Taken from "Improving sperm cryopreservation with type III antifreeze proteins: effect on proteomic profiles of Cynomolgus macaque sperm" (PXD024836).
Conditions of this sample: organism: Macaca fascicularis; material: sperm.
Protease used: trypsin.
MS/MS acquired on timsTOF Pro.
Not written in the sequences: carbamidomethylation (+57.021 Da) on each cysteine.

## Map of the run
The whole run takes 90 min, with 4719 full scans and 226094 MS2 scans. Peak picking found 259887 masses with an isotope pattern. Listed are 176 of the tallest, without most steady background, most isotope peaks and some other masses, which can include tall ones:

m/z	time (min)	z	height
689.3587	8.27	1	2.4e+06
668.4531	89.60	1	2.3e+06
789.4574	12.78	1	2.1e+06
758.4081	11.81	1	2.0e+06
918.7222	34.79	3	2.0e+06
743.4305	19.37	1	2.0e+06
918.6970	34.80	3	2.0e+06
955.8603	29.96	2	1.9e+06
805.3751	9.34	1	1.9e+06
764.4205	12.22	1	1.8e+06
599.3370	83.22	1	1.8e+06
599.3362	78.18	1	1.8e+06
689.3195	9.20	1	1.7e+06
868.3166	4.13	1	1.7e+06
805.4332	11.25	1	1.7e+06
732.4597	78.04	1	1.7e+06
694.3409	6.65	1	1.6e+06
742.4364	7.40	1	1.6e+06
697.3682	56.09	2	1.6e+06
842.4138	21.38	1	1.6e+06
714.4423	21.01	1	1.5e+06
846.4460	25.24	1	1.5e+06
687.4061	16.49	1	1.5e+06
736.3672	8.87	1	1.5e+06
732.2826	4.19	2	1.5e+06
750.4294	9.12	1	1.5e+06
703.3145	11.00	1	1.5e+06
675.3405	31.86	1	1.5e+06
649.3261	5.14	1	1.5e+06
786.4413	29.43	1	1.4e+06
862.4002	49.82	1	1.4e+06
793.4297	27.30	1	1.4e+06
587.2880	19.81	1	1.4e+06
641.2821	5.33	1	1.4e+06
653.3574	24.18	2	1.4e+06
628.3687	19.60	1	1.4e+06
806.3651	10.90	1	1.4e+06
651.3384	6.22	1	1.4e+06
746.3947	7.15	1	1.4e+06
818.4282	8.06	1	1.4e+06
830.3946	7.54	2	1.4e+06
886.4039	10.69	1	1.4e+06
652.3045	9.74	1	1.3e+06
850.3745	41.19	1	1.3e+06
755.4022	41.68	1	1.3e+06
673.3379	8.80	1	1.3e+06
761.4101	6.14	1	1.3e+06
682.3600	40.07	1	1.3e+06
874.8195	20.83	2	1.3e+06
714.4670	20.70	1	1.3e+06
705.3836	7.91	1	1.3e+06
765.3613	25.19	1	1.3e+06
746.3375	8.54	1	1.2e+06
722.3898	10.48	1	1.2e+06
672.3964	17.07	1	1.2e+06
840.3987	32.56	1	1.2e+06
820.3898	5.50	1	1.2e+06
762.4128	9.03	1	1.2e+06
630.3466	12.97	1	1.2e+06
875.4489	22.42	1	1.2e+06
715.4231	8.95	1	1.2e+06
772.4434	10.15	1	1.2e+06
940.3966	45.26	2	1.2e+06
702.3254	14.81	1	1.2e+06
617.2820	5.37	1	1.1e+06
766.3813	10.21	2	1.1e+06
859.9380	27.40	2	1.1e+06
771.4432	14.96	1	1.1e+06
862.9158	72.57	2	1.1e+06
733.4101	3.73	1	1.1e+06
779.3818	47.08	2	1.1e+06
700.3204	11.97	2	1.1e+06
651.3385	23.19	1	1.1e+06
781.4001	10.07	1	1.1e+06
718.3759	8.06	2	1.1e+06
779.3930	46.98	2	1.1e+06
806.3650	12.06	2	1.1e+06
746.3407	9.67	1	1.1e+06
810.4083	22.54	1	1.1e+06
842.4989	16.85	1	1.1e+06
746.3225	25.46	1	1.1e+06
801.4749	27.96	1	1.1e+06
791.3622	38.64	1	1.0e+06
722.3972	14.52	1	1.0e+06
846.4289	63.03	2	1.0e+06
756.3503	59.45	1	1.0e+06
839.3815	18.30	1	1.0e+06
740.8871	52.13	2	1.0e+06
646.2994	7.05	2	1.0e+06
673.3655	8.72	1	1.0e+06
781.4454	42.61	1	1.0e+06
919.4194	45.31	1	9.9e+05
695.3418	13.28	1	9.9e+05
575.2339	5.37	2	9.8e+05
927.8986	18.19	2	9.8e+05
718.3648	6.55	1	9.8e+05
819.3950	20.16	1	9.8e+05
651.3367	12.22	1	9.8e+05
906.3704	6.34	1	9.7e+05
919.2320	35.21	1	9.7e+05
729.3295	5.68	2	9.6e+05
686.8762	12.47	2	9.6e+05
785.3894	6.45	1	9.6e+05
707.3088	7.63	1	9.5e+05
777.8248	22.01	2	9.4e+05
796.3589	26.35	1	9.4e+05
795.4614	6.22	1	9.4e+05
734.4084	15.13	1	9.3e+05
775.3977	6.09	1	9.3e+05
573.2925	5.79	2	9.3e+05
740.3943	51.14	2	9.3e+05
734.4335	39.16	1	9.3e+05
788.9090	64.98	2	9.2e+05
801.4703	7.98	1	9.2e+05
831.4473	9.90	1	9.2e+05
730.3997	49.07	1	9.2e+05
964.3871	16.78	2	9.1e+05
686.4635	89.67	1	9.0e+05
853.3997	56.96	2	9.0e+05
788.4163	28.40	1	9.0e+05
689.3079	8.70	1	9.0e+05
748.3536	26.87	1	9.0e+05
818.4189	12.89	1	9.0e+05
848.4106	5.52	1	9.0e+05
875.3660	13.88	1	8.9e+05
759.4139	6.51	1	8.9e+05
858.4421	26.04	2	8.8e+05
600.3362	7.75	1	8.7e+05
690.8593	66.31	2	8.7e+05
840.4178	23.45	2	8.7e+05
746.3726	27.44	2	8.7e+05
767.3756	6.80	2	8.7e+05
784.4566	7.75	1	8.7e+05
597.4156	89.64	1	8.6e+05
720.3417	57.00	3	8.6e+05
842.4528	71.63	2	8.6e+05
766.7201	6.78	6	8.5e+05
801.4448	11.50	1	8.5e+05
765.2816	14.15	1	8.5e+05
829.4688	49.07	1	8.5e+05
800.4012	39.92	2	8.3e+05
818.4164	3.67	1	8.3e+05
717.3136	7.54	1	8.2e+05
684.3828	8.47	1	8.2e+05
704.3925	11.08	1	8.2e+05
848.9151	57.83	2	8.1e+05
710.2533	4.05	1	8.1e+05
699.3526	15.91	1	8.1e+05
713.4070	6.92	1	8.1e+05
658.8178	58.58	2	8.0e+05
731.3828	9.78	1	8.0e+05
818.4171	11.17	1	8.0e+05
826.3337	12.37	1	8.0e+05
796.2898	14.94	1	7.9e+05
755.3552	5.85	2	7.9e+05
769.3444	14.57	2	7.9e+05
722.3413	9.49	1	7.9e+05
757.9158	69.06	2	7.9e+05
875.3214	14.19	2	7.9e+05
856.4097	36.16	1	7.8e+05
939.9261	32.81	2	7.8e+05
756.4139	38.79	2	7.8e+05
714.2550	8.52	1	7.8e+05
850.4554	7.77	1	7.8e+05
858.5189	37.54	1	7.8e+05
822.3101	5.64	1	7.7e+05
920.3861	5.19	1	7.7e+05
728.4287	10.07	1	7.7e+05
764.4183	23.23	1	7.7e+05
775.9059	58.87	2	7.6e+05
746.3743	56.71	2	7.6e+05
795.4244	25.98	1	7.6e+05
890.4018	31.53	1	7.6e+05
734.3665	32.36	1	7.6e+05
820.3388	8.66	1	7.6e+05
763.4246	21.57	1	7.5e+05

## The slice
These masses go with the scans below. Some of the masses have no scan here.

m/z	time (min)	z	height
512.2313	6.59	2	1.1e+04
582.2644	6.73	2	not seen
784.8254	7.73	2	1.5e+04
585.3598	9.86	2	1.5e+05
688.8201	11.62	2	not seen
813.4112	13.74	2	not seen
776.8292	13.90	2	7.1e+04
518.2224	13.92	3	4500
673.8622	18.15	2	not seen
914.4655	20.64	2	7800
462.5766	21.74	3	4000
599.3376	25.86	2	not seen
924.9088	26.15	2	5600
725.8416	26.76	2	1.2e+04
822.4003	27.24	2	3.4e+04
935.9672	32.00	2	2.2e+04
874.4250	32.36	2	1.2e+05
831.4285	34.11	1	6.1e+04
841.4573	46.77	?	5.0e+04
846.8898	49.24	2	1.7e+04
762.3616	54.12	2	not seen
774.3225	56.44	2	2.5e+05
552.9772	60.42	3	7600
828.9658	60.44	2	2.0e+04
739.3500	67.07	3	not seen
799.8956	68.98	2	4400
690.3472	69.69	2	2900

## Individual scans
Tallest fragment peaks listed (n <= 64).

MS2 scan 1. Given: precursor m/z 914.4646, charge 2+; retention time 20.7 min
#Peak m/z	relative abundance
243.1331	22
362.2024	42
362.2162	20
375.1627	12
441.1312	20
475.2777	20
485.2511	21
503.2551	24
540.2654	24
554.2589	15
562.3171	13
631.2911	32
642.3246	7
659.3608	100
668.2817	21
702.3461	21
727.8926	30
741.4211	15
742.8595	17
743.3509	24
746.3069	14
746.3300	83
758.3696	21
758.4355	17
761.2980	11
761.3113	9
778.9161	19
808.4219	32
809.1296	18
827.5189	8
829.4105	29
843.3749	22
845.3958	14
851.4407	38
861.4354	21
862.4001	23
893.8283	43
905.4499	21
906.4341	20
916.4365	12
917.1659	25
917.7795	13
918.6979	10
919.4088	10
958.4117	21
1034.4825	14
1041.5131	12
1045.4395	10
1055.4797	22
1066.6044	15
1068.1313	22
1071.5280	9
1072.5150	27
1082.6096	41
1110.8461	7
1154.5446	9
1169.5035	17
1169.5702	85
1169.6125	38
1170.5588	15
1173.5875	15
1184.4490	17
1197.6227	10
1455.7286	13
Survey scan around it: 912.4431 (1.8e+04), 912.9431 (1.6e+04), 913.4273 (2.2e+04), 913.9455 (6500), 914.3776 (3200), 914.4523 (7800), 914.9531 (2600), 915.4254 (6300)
Best hit: GASGTKEDPNLVPSITNK (0.90)
Fragment annotation: {"362.2024": "y(3)", "475.2777": "y(4)", "562.3171": "y(5)", "631.2911": "b(7)", "659.3608": "y(6)", "727.8926": "y(13)++", "741.4211": "y(7)-NH3", "746.3300": "b(8)", "758.4355": "y(7)", "843.3749": "b(9)", "905.4499": "parent-H2O++", "1082.6096": "y(10)", "1169.5702": "b(12)", "1197.6227": "y(11)"}

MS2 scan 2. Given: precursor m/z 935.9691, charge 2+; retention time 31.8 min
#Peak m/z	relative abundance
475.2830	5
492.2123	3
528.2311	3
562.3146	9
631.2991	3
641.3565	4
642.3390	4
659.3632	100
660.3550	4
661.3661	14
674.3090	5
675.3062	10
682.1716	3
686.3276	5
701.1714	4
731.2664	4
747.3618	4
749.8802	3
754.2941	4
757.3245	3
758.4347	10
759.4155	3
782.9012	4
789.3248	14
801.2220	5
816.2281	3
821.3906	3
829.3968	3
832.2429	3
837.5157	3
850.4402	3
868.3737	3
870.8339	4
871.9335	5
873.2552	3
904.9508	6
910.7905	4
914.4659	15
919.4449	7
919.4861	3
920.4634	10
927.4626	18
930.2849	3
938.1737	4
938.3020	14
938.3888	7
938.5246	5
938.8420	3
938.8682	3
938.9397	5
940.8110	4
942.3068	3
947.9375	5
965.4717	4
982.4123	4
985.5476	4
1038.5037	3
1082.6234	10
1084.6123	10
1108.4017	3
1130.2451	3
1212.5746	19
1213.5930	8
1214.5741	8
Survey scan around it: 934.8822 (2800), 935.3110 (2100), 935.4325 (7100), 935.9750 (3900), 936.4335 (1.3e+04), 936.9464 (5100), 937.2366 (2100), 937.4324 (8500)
Best hit: GASGTK(+43.01)EDPNLVPSITNK (0.25) / (+43.01)-GASGTKEDPNLVPSITNK (0.15)
These differ only in where the modification sits.
Fragment annotation under the best match: {"475.2830": "y(4)", "492.2123": "b(10)-NH3++", "528.2311": "b(6)-NH3", "562.3146": "y(5)", "641.3565": "y(6)-H2O", "642.3390": "y(6)-NH3", "659.3632": "y(6)", "674.3090": "b(7)", "758.4347": "y(7)", "789.3248": "b(8)", "868.3737": "b(9)-H2O", "871.9335": "y(16)++", "927.4626": "parent-NH3++", "982.4123": "b(10)-H2O", "985.5476": "y(9)", "1082.6234": "y(10)", "1212.5746": "b(12)"}

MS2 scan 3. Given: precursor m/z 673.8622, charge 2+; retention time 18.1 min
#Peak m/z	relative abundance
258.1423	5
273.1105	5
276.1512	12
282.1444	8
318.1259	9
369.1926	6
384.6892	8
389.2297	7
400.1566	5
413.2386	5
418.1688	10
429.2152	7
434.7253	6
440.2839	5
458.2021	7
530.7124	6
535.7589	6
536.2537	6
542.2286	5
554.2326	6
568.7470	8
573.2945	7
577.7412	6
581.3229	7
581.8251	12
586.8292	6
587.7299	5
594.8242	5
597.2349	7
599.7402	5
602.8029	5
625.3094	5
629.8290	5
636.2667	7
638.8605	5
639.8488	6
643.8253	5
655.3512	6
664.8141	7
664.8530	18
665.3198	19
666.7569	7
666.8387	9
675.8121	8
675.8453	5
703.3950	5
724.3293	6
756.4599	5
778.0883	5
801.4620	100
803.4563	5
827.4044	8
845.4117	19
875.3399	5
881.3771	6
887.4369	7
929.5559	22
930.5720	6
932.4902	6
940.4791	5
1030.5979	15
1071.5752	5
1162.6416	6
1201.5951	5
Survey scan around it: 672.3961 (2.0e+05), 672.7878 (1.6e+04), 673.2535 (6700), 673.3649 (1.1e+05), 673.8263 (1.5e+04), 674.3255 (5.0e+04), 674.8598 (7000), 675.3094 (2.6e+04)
Best hit: ANMTKPTTIIEK (0.99)
Fragment annotation: {"258.1423": "y(2)-H2O", "276.1512": "y(2)", "389.2297": "y(3)", "400.1566": "b(4)-H2O", "418.1688": "b(4)", "581.3229": "y(10)++", "625.3094": "b(6)-H2O", "629.8290": "y(11)-NH3++", "664.8530": "parent-H2O++", "801.4620": "y(7)", "827.4044": "b(8)-H2O", "845.4117": "b(8)", "929.5559": "y(8)", "940.4791": "b(9)-H2O", "1030.5979": "y(9)", "1071.5752": "b(10)"}

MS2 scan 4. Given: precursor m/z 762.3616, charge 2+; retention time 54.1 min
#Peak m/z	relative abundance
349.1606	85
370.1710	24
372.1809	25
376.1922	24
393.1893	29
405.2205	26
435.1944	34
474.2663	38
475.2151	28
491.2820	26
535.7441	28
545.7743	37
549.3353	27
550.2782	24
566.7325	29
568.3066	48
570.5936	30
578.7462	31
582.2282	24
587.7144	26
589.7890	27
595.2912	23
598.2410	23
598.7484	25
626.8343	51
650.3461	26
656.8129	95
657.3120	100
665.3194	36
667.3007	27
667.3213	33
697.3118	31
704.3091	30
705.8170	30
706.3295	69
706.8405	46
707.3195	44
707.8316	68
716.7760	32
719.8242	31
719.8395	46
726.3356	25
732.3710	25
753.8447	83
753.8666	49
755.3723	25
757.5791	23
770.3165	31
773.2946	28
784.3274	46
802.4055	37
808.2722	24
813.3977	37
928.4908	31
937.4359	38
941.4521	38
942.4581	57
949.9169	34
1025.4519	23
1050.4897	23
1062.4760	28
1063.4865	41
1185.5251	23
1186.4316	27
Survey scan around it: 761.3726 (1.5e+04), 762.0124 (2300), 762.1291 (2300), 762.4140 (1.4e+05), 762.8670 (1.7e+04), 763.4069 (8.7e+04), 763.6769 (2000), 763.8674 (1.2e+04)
Best hit: PNHLMETLYSYR (0.45)
Fragment annotation: {"349.1606": "b(3)", "393.1893": "y(6)-NH3++", "656.8129": "y(10)++", "657.3120": "y(10)++ 13C", "704.3091": "b(6)-H2O", "753.8666": "parent-NH3++", "802.4055": "y(6)", "1062.4760": "y(8)"}

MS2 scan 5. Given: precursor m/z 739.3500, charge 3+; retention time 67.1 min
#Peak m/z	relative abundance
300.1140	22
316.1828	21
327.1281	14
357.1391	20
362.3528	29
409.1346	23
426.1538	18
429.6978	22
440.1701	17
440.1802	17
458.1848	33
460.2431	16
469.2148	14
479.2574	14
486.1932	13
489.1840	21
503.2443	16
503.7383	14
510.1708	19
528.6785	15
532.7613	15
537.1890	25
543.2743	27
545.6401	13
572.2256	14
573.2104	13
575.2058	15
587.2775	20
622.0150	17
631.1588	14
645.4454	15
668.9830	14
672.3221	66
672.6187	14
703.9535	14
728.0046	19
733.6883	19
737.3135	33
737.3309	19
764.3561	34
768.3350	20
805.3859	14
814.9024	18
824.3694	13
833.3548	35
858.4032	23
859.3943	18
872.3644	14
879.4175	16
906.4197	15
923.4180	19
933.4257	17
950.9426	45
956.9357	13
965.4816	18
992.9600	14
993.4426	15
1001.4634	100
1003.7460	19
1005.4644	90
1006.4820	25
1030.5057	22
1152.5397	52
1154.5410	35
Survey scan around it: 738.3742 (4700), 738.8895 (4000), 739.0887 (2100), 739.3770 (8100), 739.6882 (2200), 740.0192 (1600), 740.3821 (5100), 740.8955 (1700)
Best hit: TITGSETNFLFFWETHGTK (0.90)
Fragment annotation: {"316.1828": "b(3)", "429.6978": "y(7)++", "460.2431": "b(5)", "503.2443": "y(8)++", "543.2743": "y(5)", "672.3221": "y(6)", "733.6883": "parent-NH3+++", "805.3859": "y(13)-H2O++", "858.4032": "y(7)", "933.4257": "b(9)-H2O", "950.9426": "y(16)++", "992.9600": "y(17)-NH3++", "1001.4634": "y(17)++", "1005.4644": "y(8)", "1152.5397": "y(9)"}

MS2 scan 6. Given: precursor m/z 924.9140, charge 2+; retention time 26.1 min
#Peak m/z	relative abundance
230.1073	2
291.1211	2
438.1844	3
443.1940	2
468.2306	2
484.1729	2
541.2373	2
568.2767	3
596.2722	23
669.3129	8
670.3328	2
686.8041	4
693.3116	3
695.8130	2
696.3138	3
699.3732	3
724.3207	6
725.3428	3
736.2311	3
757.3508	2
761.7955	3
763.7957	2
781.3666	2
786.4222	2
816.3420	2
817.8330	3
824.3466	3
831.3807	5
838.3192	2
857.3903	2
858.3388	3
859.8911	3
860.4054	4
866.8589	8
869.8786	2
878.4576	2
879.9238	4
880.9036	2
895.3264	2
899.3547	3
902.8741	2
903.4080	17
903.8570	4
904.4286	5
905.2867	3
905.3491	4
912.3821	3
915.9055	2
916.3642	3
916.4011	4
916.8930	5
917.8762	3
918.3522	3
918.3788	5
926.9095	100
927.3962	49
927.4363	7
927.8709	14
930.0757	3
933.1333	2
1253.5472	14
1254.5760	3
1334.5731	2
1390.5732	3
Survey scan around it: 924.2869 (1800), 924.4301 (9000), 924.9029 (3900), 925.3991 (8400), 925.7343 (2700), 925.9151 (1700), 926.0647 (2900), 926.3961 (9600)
Best hit: (+43.01)-SGTLGHPGSLDDTTYER (0.40)
Fragment annotation: {"541.2373": "y(9)-H2O++", "568.2767": "y(4)", "596.2722": "b(6)", "669.3129": "y(5)", "686.8041": "y(12)-H2O++", "693.3116": "b(7)", "695.8130": "y(12)++", "696.3138": "y(12)++ 13C", "724.3207": "y(13)++", "831.3807": "y(15)++", "859.8911": "y(16)++", "899.3547": "y(7)", "915.9055": "parent-H2O++", "916.4011": "parent-NH3++", "1253.5472": "y(11)"}

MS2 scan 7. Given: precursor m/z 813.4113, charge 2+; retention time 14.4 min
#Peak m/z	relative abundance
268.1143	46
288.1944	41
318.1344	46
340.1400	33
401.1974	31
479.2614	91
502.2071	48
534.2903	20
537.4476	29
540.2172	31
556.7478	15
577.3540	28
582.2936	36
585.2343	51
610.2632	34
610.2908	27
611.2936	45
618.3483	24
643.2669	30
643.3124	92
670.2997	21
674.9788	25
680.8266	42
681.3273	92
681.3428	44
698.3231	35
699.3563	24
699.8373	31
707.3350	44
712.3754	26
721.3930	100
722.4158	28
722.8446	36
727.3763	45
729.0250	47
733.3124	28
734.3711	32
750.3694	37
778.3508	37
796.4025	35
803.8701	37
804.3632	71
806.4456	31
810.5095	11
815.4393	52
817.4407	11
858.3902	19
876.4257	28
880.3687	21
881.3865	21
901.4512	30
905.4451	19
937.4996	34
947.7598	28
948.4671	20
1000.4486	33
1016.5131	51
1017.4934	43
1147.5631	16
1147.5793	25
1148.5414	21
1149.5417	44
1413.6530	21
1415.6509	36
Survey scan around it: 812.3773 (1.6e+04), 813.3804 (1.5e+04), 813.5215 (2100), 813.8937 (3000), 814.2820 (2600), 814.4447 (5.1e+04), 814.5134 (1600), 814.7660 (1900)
Best hit: VIEHMASHGTQFLR (0.40)
Fragment annotation: {"340.1400": "int HMA", "479.2614": "b(4)", "610.2908": "b(5)", "681.3428": "b(6)", "698.3231": "y(12)-H2O++", "707.3350": "y(12)++", "721.3930": "y(6)", "750.3694": "b(7)-H2O", "905.4451": "b(8)", "1016.5131": "y(9)", "1147.5631": "y(10)", "1413.6530": "y(12)"}

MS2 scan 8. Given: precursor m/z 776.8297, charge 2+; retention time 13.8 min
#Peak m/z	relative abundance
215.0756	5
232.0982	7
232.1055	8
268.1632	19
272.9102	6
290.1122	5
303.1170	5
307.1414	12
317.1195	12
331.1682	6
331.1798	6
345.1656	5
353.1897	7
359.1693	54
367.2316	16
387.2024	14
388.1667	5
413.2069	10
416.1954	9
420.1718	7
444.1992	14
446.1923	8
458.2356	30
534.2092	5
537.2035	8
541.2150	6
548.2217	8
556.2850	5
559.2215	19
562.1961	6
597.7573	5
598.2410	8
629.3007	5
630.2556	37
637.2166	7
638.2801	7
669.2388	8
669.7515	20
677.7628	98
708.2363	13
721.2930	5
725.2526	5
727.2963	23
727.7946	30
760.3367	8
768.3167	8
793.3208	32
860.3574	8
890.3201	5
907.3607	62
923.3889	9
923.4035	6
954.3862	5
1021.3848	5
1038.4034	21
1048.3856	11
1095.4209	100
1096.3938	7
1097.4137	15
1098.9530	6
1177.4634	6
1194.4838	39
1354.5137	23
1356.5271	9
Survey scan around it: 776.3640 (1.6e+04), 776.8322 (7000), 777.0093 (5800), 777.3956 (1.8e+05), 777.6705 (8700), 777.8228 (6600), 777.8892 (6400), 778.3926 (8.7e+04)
Best hit: VVCVGMNYADHCK (0.99)
Fragment annotation: {"290.1122": "y(2)-NH3", "307.1414": "y(2)", "331.1798": "a(3)", "359.1693": "b(3)", "388.1667": "y(6)-H2O++", "444.1992": "y(3)", "458.2356": "b(4)", "541.2150": "y(4)-H2O", "548.2217": "y(9)++", "559.2215": "y(4)", "597.7573": "y(10)++", "630.2556": "y(5)", "669.2388": "y(11)-NH3++", "677.7628": "y(11)++", "727.2963": "y(12)++", "727.7946": "y(12)++ 13C", "760.3367": "b(7)", "768.3167": "parent-NH3++", "793.3208": "y(6)", "890.3201": "y(7)-NH3", "907.3607": "y(7)", "923.4035": "b(8)", "1021.3848": "y(8)-NH3", "1038.4034": "y(8)", "1095.4209": "y(9)", "1177.4634": "y(10)-NH3", "1194.4838": "y(10)", "1354.5137": "y(11)"}

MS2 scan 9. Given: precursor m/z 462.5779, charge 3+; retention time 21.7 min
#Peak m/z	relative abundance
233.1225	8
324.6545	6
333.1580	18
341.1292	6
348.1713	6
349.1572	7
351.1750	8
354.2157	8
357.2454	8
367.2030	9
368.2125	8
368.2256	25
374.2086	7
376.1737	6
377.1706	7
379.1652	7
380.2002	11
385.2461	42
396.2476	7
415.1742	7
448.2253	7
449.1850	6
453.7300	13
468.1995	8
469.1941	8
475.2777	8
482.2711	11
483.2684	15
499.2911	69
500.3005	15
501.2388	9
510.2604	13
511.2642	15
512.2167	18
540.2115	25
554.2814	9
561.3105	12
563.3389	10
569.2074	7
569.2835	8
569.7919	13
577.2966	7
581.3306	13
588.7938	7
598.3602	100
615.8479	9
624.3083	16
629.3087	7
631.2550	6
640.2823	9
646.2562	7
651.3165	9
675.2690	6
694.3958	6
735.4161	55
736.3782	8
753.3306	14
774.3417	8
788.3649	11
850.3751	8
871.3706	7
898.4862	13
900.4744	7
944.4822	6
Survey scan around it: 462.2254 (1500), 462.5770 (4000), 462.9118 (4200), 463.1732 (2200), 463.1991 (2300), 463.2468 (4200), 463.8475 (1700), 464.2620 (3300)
Best hit: LYT(-18.01)QYHVNPLR (0.85)
Fragment annotation: {"351.1750": "int HVN", "368.2125": "y(6)++", "368.2256": "y(3)-NH3", "385.2461": "y(3)", "448.2253": "int HVNP", "482.2711": "y(4)-NH3", "499.2911": "y(4)", "501.2388": "b(8)++", "512.2167": "int T(-18.01)QYH", "581.3306": "y(5)-NH3", "598.3602": "y(5)", "735.4161": "y(6)", "788.3649": "b(6)", "898.4862": "y(7)"}

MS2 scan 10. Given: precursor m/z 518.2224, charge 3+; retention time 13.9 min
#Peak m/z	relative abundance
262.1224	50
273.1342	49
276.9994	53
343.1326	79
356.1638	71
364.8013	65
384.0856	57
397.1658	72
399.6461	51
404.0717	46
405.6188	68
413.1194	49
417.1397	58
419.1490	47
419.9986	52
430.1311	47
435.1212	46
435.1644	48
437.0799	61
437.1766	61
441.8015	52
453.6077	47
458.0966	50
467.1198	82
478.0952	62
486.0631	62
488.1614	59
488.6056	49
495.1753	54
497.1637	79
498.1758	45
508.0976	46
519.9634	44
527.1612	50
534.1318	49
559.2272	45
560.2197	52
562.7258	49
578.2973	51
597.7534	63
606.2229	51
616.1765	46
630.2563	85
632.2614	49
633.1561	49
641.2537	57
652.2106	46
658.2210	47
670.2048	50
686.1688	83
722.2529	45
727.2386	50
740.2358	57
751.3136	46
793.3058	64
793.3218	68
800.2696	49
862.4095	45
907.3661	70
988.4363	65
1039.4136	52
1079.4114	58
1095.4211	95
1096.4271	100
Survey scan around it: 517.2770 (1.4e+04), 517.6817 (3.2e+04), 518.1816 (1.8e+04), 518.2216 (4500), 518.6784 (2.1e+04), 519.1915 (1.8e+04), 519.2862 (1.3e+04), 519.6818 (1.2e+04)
The same neutral mass as scan 8, at another charge and at about the same time. Recurring here: scan 8's y(4), y(5), y(6), y(7), y(9) and y(10)++.
Best hit: VVCVGMNYADHCK (0.90)
Fragment annotation: {"397.1658": "y(6)++", "559.2272": "y(4)", "597.7534": "y(10)++", "630.2563": "y(5)", "793.3218": "y(6)", "907.3661": "y(7)", "1095.4211": "y(9)", "1096.4271": "y(9) 13C"}

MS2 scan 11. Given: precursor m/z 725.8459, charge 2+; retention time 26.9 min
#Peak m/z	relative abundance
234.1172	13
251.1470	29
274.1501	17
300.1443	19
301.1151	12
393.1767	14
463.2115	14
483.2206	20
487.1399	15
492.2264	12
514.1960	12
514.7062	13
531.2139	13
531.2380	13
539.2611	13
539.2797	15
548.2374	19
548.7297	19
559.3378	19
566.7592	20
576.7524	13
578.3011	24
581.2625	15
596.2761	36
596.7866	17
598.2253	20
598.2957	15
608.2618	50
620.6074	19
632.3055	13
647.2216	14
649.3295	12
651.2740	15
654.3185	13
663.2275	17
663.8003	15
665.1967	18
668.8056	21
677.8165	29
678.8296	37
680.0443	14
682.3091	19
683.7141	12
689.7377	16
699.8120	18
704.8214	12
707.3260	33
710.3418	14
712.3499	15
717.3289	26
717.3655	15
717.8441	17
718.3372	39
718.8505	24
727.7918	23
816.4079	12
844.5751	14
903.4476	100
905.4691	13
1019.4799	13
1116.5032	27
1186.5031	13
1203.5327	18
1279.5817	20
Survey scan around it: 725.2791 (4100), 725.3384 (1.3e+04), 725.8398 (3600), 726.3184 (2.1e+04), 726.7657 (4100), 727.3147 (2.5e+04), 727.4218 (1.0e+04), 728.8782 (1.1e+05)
Best hit: K(+43.01)FNDPVVQSDMK (0.90)
Fragment annotation: {"393.1767": "y(3)", "531.2139": "b(4)-NH3", "548.2374": "b(4)", "566.7592": "y(10)++", "608.2618": "y(5)", "707.3260": "y(6)", "717.3289": "parent-NH3++", "903.4476": "y(8)", "1279.5817": "y(11)"}

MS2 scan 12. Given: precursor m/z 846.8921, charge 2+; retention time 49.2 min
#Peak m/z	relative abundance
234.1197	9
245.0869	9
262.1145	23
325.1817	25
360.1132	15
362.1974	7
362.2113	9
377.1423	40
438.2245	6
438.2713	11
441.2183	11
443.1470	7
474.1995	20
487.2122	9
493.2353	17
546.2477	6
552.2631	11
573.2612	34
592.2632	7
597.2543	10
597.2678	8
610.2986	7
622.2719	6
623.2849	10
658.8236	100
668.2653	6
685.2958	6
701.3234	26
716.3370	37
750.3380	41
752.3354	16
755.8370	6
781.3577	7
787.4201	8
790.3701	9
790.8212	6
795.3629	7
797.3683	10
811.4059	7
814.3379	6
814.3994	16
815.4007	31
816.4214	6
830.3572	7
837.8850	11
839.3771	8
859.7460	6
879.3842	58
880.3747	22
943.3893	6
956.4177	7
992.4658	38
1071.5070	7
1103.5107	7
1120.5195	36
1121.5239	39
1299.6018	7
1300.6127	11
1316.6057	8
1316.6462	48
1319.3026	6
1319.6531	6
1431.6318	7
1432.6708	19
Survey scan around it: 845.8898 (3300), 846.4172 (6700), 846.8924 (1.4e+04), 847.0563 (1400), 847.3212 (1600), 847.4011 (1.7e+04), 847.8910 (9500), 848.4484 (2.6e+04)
Best hit: NFDPVQIEQEMQSK (0.99)
Fragment annotation: {"234.1197": "a(2)", "245.0869": "b(2)-NH3", "262.1145": "b(2)", "325.1817": "int PVQ", "360.1132": "b(3)-NH3", "362.1974": "y(3)", "377.1423": "b(3)", "474.1995": "b(4)", "493.2353": "y(4)", "552.2631": "y(9)-NH3++", "573.2612": "b(5)", "610.2986": "y(10)++", "622.2719": "y(5)", "658.8236": "y(11)++", "701.3234": "b(6)", "716.3370": "y(12)++", "750.3380": "y(6)", "781.3577": "y(13)-NH3++", "797.3683": "b(7)-NH3", "814.3994": "b(7)", "837.8850": "parent-H2O++", "879.3842": "y(7)", "992.4658": "y(8)", "1071.5070": "b(9)", "1103.5107": "y(9)-NH3", "1120.5195": "y(9)", "1121.5239": "y(9) 13C", "1299.6018": "y(11)-NH3", "1316.6462": "y(11)"}

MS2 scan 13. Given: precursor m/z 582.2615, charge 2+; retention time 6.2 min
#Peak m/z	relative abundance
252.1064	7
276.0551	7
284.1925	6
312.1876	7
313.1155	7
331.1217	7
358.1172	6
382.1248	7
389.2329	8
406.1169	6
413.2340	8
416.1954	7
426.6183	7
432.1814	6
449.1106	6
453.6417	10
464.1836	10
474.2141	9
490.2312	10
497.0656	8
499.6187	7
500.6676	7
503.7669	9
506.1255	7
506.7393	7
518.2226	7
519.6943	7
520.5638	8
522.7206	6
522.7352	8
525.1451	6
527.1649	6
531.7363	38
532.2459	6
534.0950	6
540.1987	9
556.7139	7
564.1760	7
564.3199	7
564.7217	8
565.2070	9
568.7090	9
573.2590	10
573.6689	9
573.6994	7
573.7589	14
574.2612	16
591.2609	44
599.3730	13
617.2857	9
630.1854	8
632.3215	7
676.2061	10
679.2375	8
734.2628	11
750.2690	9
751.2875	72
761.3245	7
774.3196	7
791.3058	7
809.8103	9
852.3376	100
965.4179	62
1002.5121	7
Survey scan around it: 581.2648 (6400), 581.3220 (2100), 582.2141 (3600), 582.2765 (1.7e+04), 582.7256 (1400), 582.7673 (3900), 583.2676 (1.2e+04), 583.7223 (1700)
Best hit: TPLTCGCAQR (0.99)
Fragment annotation: {"284.1925": "a(3)", "312.1876": "b(3)", "413.2340": "b(4)", "522.7352": "y(9)-H2O++", "531.7363": "y(9)++", "573.2590": "b(5)", "591.2609": "y(5)", "734.2628": "y(6)-NH3", "751.2875": "y(6)", "852.3376": "y(7)", "965.4179": "y(8)"}

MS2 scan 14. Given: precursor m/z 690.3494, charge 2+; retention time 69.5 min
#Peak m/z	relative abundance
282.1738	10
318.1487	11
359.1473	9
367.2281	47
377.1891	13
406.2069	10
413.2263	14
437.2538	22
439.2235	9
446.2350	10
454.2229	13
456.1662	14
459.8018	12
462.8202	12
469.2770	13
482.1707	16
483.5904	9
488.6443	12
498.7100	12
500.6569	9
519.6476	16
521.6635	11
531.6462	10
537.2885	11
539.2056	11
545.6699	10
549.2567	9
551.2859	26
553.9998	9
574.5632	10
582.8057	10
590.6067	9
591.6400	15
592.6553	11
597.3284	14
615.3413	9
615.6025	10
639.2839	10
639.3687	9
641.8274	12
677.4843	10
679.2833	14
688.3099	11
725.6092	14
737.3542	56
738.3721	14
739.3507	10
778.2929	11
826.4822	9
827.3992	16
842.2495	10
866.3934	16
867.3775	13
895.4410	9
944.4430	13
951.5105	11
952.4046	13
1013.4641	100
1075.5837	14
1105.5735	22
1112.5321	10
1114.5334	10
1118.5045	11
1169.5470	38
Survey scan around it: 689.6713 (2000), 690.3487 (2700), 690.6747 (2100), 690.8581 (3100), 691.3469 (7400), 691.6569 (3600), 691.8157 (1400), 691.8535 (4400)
Best hit: PLGVFEWDAFAK (0.99)
Fragment annotation: {"367.2281": "b(4)", "551.2859": "y(5)", "641.8274": "y(11)++", "737.3542": "y(6)", "866.3934": "y(7)", "944.4430": "b(8)", "1013.4641": "y(8)", "1112.5321": "y(9)", "1169.5470": "y(10)"}

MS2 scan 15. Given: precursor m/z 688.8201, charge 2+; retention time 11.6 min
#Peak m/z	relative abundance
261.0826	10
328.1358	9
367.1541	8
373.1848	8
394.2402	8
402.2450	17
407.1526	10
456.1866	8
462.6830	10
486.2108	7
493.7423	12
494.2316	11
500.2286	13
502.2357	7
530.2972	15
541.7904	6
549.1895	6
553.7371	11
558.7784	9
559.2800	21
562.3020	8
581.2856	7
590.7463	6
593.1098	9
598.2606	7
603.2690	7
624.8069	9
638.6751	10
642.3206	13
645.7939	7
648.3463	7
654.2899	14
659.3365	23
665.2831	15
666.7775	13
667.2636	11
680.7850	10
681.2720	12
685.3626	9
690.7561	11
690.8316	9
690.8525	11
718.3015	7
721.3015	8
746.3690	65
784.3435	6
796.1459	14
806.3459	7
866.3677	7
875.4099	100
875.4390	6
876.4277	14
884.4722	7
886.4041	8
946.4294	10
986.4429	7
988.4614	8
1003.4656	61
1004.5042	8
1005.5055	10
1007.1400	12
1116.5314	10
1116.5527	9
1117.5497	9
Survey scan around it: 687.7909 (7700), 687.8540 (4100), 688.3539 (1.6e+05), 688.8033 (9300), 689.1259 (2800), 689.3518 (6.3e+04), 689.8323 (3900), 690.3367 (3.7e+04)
Best hit: EMIQESEQQVR (0.99)
Fragment annotation: {"261.0826": "b(2)", "373.1848": "int MIQ", "402.2450": "y(3)", "530.2972": "y(4)", "558.7784": "y(9)++", "642.3206": "y(5)-NH3", "659.3365": "y(5)", "718.3015": "b(6)", "746.3690": "y(6)", "875.4099": "y(7)", "986.4429": "y(8)-NH3", "1003.4656": "y(8)", "1116.5527": "y(9)", "1117.5497": "y(9) 13C"}

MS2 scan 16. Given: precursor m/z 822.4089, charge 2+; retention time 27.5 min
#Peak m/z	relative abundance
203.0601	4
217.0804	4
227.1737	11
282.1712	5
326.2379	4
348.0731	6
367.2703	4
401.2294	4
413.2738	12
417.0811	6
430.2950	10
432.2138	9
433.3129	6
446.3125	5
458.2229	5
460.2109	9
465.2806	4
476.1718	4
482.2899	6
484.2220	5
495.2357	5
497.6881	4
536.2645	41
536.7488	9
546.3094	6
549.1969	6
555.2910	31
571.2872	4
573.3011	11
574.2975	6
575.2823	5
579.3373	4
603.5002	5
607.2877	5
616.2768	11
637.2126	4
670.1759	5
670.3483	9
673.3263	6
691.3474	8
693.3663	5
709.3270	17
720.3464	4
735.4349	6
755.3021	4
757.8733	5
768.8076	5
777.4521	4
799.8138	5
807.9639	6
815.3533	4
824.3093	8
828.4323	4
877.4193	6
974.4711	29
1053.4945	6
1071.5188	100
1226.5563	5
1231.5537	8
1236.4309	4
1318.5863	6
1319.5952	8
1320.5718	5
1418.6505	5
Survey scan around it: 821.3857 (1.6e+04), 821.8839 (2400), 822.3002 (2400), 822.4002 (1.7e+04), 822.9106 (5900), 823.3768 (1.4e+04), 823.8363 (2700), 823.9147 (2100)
Best hit: LIVSCPPGEGSETGIK (0.90)
Fragment annotation: {"217.0804": "int SE", "227.1737": "b(2)", "326.2379": "b(3)", "401.2294": "y(4)-NH3", "413.2738": "b(4)", "536.2645": "y(11)++", "555.2910": "b(5)-H2O", "573.3011": "b(5)", "616.2768": "y(12)++", "670.3483": "b(6)", "691.3474": "y(7)", "709.3270": "y(14)++", "877.4193": "y(9)", "974.4711": "y(10)", "1053.4945": "y(11)-H2O", "1071.5188": "y(11)", "1226.5563": "b(12)", "1231.5537": "y(12)", "1318.5863": "y(13)", "1319.5952": "y(13) 13C"}

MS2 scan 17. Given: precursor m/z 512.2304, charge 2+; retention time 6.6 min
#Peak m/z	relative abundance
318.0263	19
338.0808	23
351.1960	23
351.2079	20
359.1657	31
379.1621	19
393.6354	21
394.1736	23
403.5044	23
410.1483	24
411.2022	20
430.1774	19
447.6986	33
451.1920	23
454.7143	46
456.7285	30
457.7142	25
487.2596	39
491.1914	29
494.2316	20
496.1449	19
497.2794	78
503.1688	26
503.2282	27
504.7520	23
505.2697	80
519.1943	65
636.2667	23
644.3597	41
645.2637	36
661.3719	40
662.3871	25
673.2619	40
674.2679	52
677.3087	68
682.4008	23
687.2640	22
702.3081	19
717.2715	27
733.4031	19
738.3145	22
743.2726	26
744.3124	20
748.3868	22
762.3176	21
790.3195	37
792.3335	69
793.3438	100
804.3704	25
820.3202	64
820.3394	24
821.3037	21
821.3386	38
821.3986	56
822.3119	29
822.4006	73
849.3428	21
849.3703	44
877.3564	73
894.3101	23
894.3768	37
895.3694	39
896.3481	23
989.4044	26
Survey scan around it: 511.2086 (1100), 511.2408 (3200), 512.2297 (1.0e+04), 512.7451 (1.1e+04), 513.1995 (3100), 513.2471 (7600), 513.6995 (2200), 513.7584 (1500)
Best hit: DSCRPGFGK (0.99)
Fragment annotation: {"351.2079": "y(3)", "359.1657": "int PGFG", "411.2022": "y(7)++", "430.1774": "b(8)-H2O++", "454.7143": "y(8)++", "503.2282": "parent-H2O++", "505.2697": "y(5)", "519.1943": "b(4)", "644.3597": "y(6)-NH3", "661.3719": "y(6)", "673.2619": "b(6)", "792.3335": "a(7)", "804.3704": "y(7)-NH3", "820.3394": "b(7)", "821.3986": "y(7)", "877.3564": "b(8)"}

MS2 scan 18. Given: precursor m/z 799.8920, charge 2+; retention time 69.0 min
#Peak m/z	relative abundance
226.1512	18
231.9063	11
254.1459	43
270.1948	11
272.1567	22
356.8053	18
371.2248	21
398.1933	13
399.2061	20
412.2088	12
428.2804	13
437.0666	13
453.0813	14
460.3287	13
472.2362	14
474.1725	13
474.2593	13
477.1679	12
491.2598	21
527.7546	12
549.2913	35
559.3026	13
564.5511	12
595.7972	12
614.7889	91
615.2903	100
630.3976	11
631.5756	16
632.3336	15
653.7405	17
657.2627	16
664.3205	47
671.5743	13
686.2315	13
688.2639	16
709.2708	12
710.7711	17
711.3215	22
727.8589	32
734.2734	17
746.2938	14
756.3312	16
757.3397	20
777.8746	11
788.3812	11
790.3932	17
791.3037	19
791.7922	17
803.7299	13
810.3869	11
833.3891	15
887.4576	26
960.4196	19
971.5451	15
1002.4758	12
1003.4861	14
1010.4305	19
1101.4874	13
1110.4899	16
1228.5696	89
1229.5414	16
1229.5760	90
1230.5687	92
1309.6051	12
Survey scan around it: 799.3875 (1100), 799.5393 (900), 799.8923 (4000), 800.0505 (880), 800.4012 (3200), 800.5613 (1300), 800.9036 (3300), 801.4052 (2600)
Best hit: ATVVPEDVSEVIFGH (0.70)
Fragment annotation: {"254.1459": "b(3)-H2O", "272.1567": "b(3)", "371.2248": "b(4)", "614.7889": "y(11)++", "615.2903": "y(11)++ 13C", "657.2627": "int PEDVSE", "664.3205": "y(12)++", "788.3812": "y(7)", "887.4576": "y(8)", "1002.4758": "y(9)", "1003.4861": "y(9) 13C", "1228.5696": "y(11)", "1229.5760": "y(11) 13C", "1230.5687": "y(11) 13C2"}

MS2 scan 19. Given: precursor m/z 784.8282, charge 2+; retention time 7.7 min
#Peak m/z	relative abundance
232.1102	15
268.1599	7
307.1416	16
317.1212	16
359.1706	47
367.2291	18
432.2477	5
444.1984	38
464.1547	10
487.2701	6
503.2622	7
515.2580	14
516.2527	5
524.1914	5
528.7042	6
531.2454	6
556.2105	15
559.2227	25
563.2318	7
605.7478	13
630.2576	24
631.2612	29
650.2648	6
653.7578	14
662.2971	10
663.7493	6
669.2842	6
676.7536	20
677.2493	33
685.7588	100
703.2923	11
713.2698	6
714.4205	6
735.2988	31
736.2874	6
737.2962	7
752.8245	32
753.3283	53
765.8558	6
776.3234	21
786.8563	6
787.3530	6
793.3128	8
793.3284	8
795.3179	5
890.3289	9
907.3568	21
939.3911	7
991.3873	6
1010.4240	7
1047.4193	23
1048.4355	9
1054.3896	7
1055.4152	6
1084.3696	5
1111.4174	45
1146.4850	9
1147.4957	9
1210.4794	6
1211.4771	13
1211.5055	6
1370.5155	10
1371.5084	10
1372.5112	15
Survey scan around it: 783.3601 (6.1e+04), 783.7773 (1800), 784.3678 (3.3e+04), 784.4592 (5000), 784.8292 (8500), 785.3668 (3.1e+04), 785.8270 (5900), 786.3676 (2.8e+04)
Relative to scan 10, this peptide measures about 16.00 Da heavier. Shared peaks include that scan's y(4), y(5), y(6) and y(7). Moved by the same mass, divided by the ion's charge: scan 10's y(9) to 1111.4174, y(10)++ to 605.7478.
Best hit: VVCVGM(+15.99)NYADHCK (0.99)
Fragment annotation: {"307.1416": "y(2)", "317.1212": "int CVG", "359.1706": "b(3)", "444.1984": "y(3)", "464.1547": "int CVGM(+15.99)", "515.2580": "b(5)", "556.2105": "y(9)++", "559.2227": "y(4)", "605.7478": "y(10)++", "630.2576": "y(5)", "653.7578": "y(11)-CH4SO++", "662.2971": "b(6)", "676.7536": "y(11)-H2O++", "677.2493": "y(11)-NH3++", "685.7588": "y(11)++", "703.2923": "y(12)-CH4SO++", "735.2988": "y(12)++", "752.8245": "parent-CH4SO++", "753.3283": "parent-CH4SO++ 13C", "776.3234": "parent-NH3++", "793.3284": "y(6)", "890.3289": "y(7)-NH3", "907.3568": "y(7)", "939.3911": "b(8)", "1010.4240": "b(9)", "1047.4193": "y(9)-CH4SO", "1054.3896": "y(8)", "1111.4174": "y(9)", "1146.4850": "y(10)-CH4SO", "1147.4957": "y(10)-CH4SO 13C", "1210.4794": "y(10)", "1370.5155": "y(11)", "1371.5084": "y(11) 13C", "1372.5112": "y(11) 13C2"}

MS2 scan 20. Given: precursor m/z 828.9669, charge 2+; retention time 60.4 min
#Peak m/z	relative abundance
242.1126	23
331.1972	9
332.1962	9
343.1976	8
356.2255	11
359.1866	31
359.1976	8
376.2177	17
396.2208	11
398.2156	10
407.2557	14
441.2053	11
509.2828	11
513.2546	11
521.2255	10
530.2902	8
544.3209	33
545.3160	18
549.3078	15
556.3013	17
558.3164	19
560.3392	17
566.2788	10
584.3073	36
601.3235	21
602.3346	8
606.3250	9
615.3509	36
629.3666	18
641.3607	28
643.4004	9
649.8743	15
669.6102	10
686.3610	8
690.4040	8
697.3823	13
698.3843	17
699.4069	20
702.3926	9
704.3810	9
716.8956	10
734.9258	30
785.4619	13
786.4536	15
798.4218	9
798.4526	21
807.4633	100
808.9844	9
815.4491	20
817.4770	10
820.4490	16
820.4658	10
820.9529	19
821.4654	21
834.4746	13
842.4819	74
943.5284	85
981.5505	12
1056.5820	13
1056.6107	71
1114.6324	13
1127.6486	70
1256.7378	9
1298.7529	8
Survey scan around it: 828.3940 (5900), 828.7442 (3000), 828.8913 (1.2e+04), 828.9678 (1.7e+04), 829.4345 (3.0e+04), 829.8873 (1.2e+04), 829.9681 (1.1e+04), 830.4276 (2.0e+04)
Best hit: STAVK(+43.01)ALTGGIAHLFK (0.90)
Fragment annotation: {"242.1126": "b(3)-H2O", "331.1972": "a(4)", "343.1976": "int ALTG", "356.2255": "int K(+43.01)AL", "359.1976": "b(4)", "398.2156": "int HLF", "407.2557": "y(3)", "513.2546": "b(5)-NH3", "530.2902": "b(5)", "544.3209": "y(4)", "584.3073": "b(6)-NH3", "601.3235": "b(6)", "615.3509": "y(5)", "641.3607": "y(12)-NH3++", "649.8743": "y(12)++", "690.4040": "y(13)-H2O++", "697.3823": "b(7)-NH3", "699.4069": "y(13)++", "734.9258": "y(14)++", "785.4619": "y(7)", "798.4218": "b(8)-NH3", "815.4491": "b(8)", "820.4658": "parent-NH3++", "842.4819": "y(8)", "943.5284": "y(9)", "1056.6107": "y(10)", "1127.6486": "y(11)", "1298.7529": "y(12)"}

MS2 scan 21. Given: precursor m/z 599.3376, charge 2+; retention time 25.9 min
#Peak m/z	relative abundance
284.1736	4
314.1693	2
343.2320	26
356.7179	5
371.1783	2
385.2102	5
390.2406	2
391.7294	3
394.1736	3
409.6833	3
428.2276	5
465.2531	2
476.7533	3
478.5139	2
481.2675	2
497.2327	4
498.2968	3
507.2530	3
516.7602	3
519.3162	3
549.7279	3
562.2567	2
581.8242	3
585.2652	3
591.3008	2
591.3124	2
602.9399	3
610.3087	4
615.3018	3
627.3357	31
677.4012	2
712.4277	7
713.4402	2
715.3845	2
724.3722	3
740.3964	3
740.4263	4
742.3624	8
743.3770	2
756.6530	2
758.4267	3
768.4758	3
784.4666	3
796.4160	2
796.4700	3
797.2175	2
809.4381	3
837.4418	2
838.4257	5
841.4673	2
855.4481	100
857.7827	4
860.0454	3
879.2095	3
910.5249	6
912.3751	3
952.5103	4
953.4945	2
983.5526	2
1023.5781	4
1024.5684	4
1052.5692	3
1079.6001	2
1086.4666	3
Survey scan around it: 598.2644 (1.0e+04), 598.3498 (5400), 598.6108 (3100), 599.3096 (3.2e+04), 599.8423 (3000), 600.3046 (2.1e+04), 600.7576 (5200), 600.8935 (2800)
Best hit: LDRLELDPVK (0.75)
Fragment annotation: {"314.1693": "b(5)++", "343.2320": "y(3)", "385.2102": "b(3)", "428.2276": "b(7)++", "476.7533": "b(8)++", "481.2675": "b(4)-NH3", "498.2968": "b(4)", "610.3087": "b(5)-NH3", "627.3357": "b(5)", "712.4277": "a(6)", "740.4263": "b(6)", "837.4418": "b(7)-H2O", "838.4257": "b(7)-NH3", "855.4481": "b(7)", "952.5103": "b(8)"}

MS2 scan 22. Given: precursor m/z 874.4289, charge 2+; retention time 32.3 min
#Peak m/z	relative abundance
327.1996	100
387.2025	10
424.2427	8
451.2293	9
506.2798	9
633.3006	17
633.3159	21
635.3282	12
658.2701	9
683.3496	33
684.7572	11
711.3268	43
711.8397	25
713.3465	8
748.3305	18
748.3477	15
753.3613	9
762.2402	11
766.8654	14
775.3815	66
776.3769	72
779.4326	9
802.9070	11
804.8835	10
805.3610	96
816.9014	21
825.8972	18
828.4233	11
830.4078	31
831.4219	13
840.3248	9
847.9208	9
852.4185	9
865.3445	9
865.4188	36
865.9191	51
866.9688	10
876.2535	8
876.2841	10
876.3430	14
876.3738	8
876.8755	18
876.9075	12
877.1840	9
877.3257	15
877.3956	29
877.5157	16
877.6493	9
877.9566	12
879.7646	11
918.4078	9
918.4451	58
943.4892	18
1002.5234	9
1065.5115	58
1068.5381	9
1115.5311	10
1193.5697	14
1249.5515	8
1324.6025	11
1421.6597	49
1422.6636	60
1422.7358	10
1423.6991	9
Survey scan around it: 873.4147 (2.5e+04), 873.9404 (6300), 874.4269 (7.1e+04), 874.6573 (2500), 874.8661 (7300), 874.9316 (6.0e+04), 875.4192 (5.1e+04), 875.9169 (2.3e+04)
Best hit: PTKPMQFLGDEETVR (0.99)
Fragment annotation: {"327.1996": "b(3)", "633.3159": "y(5)", "683.3496": "b(6)", "711.3268": "y(12)++", "748.3477": "y(6)", "766.8654": "y(13)-NH3++", "775.3815": "y(13)++", "805.3610": "y(7)", "816.9014": "y(14)-H2O++", "825.8972": "y(14)++", "830.4078": "b(7)", "865.4188": "parent-H2O++", "865.9191": "parent-NH3++", "918.4451": "y(8)", "943.4892": "b(8)", "1065.5115": "y(9)", "1115.5311": "b(10)", "1193.5697": "y(10)", "1324.6025": "y(11)", "1421.6597": "y(12)", "1422.6636": "y(12) 13C"}

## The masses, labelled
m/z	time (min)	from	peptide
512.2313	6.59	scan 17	DSCRPGFGK
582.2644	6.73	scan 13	TPLTCGCAQR
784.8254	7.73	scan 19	VVCVGM(+15.99)NYADHCK
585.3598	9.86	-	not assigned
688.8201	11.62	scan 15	EMIQESEQQVR
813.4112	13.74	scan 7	VIEHMASHGTQFLR (only a guess)
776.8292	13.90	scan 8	VVCVGMNYADHCK
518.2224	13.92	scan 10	VVCVGMNYADHCK
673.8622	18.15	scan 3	ANMTKPTTIIEK
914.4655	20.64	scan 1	GASGTKEDPNLVPSITNK
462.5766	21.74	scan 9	LYT(-18.01)QYHVNPLR
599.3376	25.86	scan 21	LDRLELDPVK (uncertain)
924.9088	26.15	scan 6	(+43.01)-SGTLGHPGSLDDTTYER (only a guess)
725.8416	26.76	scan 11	K(+43.01)FNDPVVQSDMK
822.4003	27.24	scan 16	LIVSCPPGEGSETGIK
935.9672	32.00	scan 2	GASGTK(+43.01)EDPNLVPSITNK (only a guess)
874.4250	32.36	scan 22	PTKPMQFLGDEETVR
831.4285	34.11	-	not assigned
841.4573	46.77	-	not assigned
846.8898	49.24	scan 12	NFDPVQIEQEMQSK
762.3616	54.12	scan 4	PNHLMETLYSYR (only a guess)
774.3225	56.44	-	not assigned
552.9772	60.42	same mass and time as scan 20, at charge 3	STAVK(+43.01)ALTGGIAHLFK
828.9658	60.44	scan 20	STAVK(+43.01)ALTGGIAHLFK
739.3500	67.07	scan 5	TITGSETNFLFFWETHGTK
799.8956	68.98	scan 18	ATVVPEDVSEVIFGH (uncertain)
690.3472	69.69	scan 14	PLGVFEWDAFAK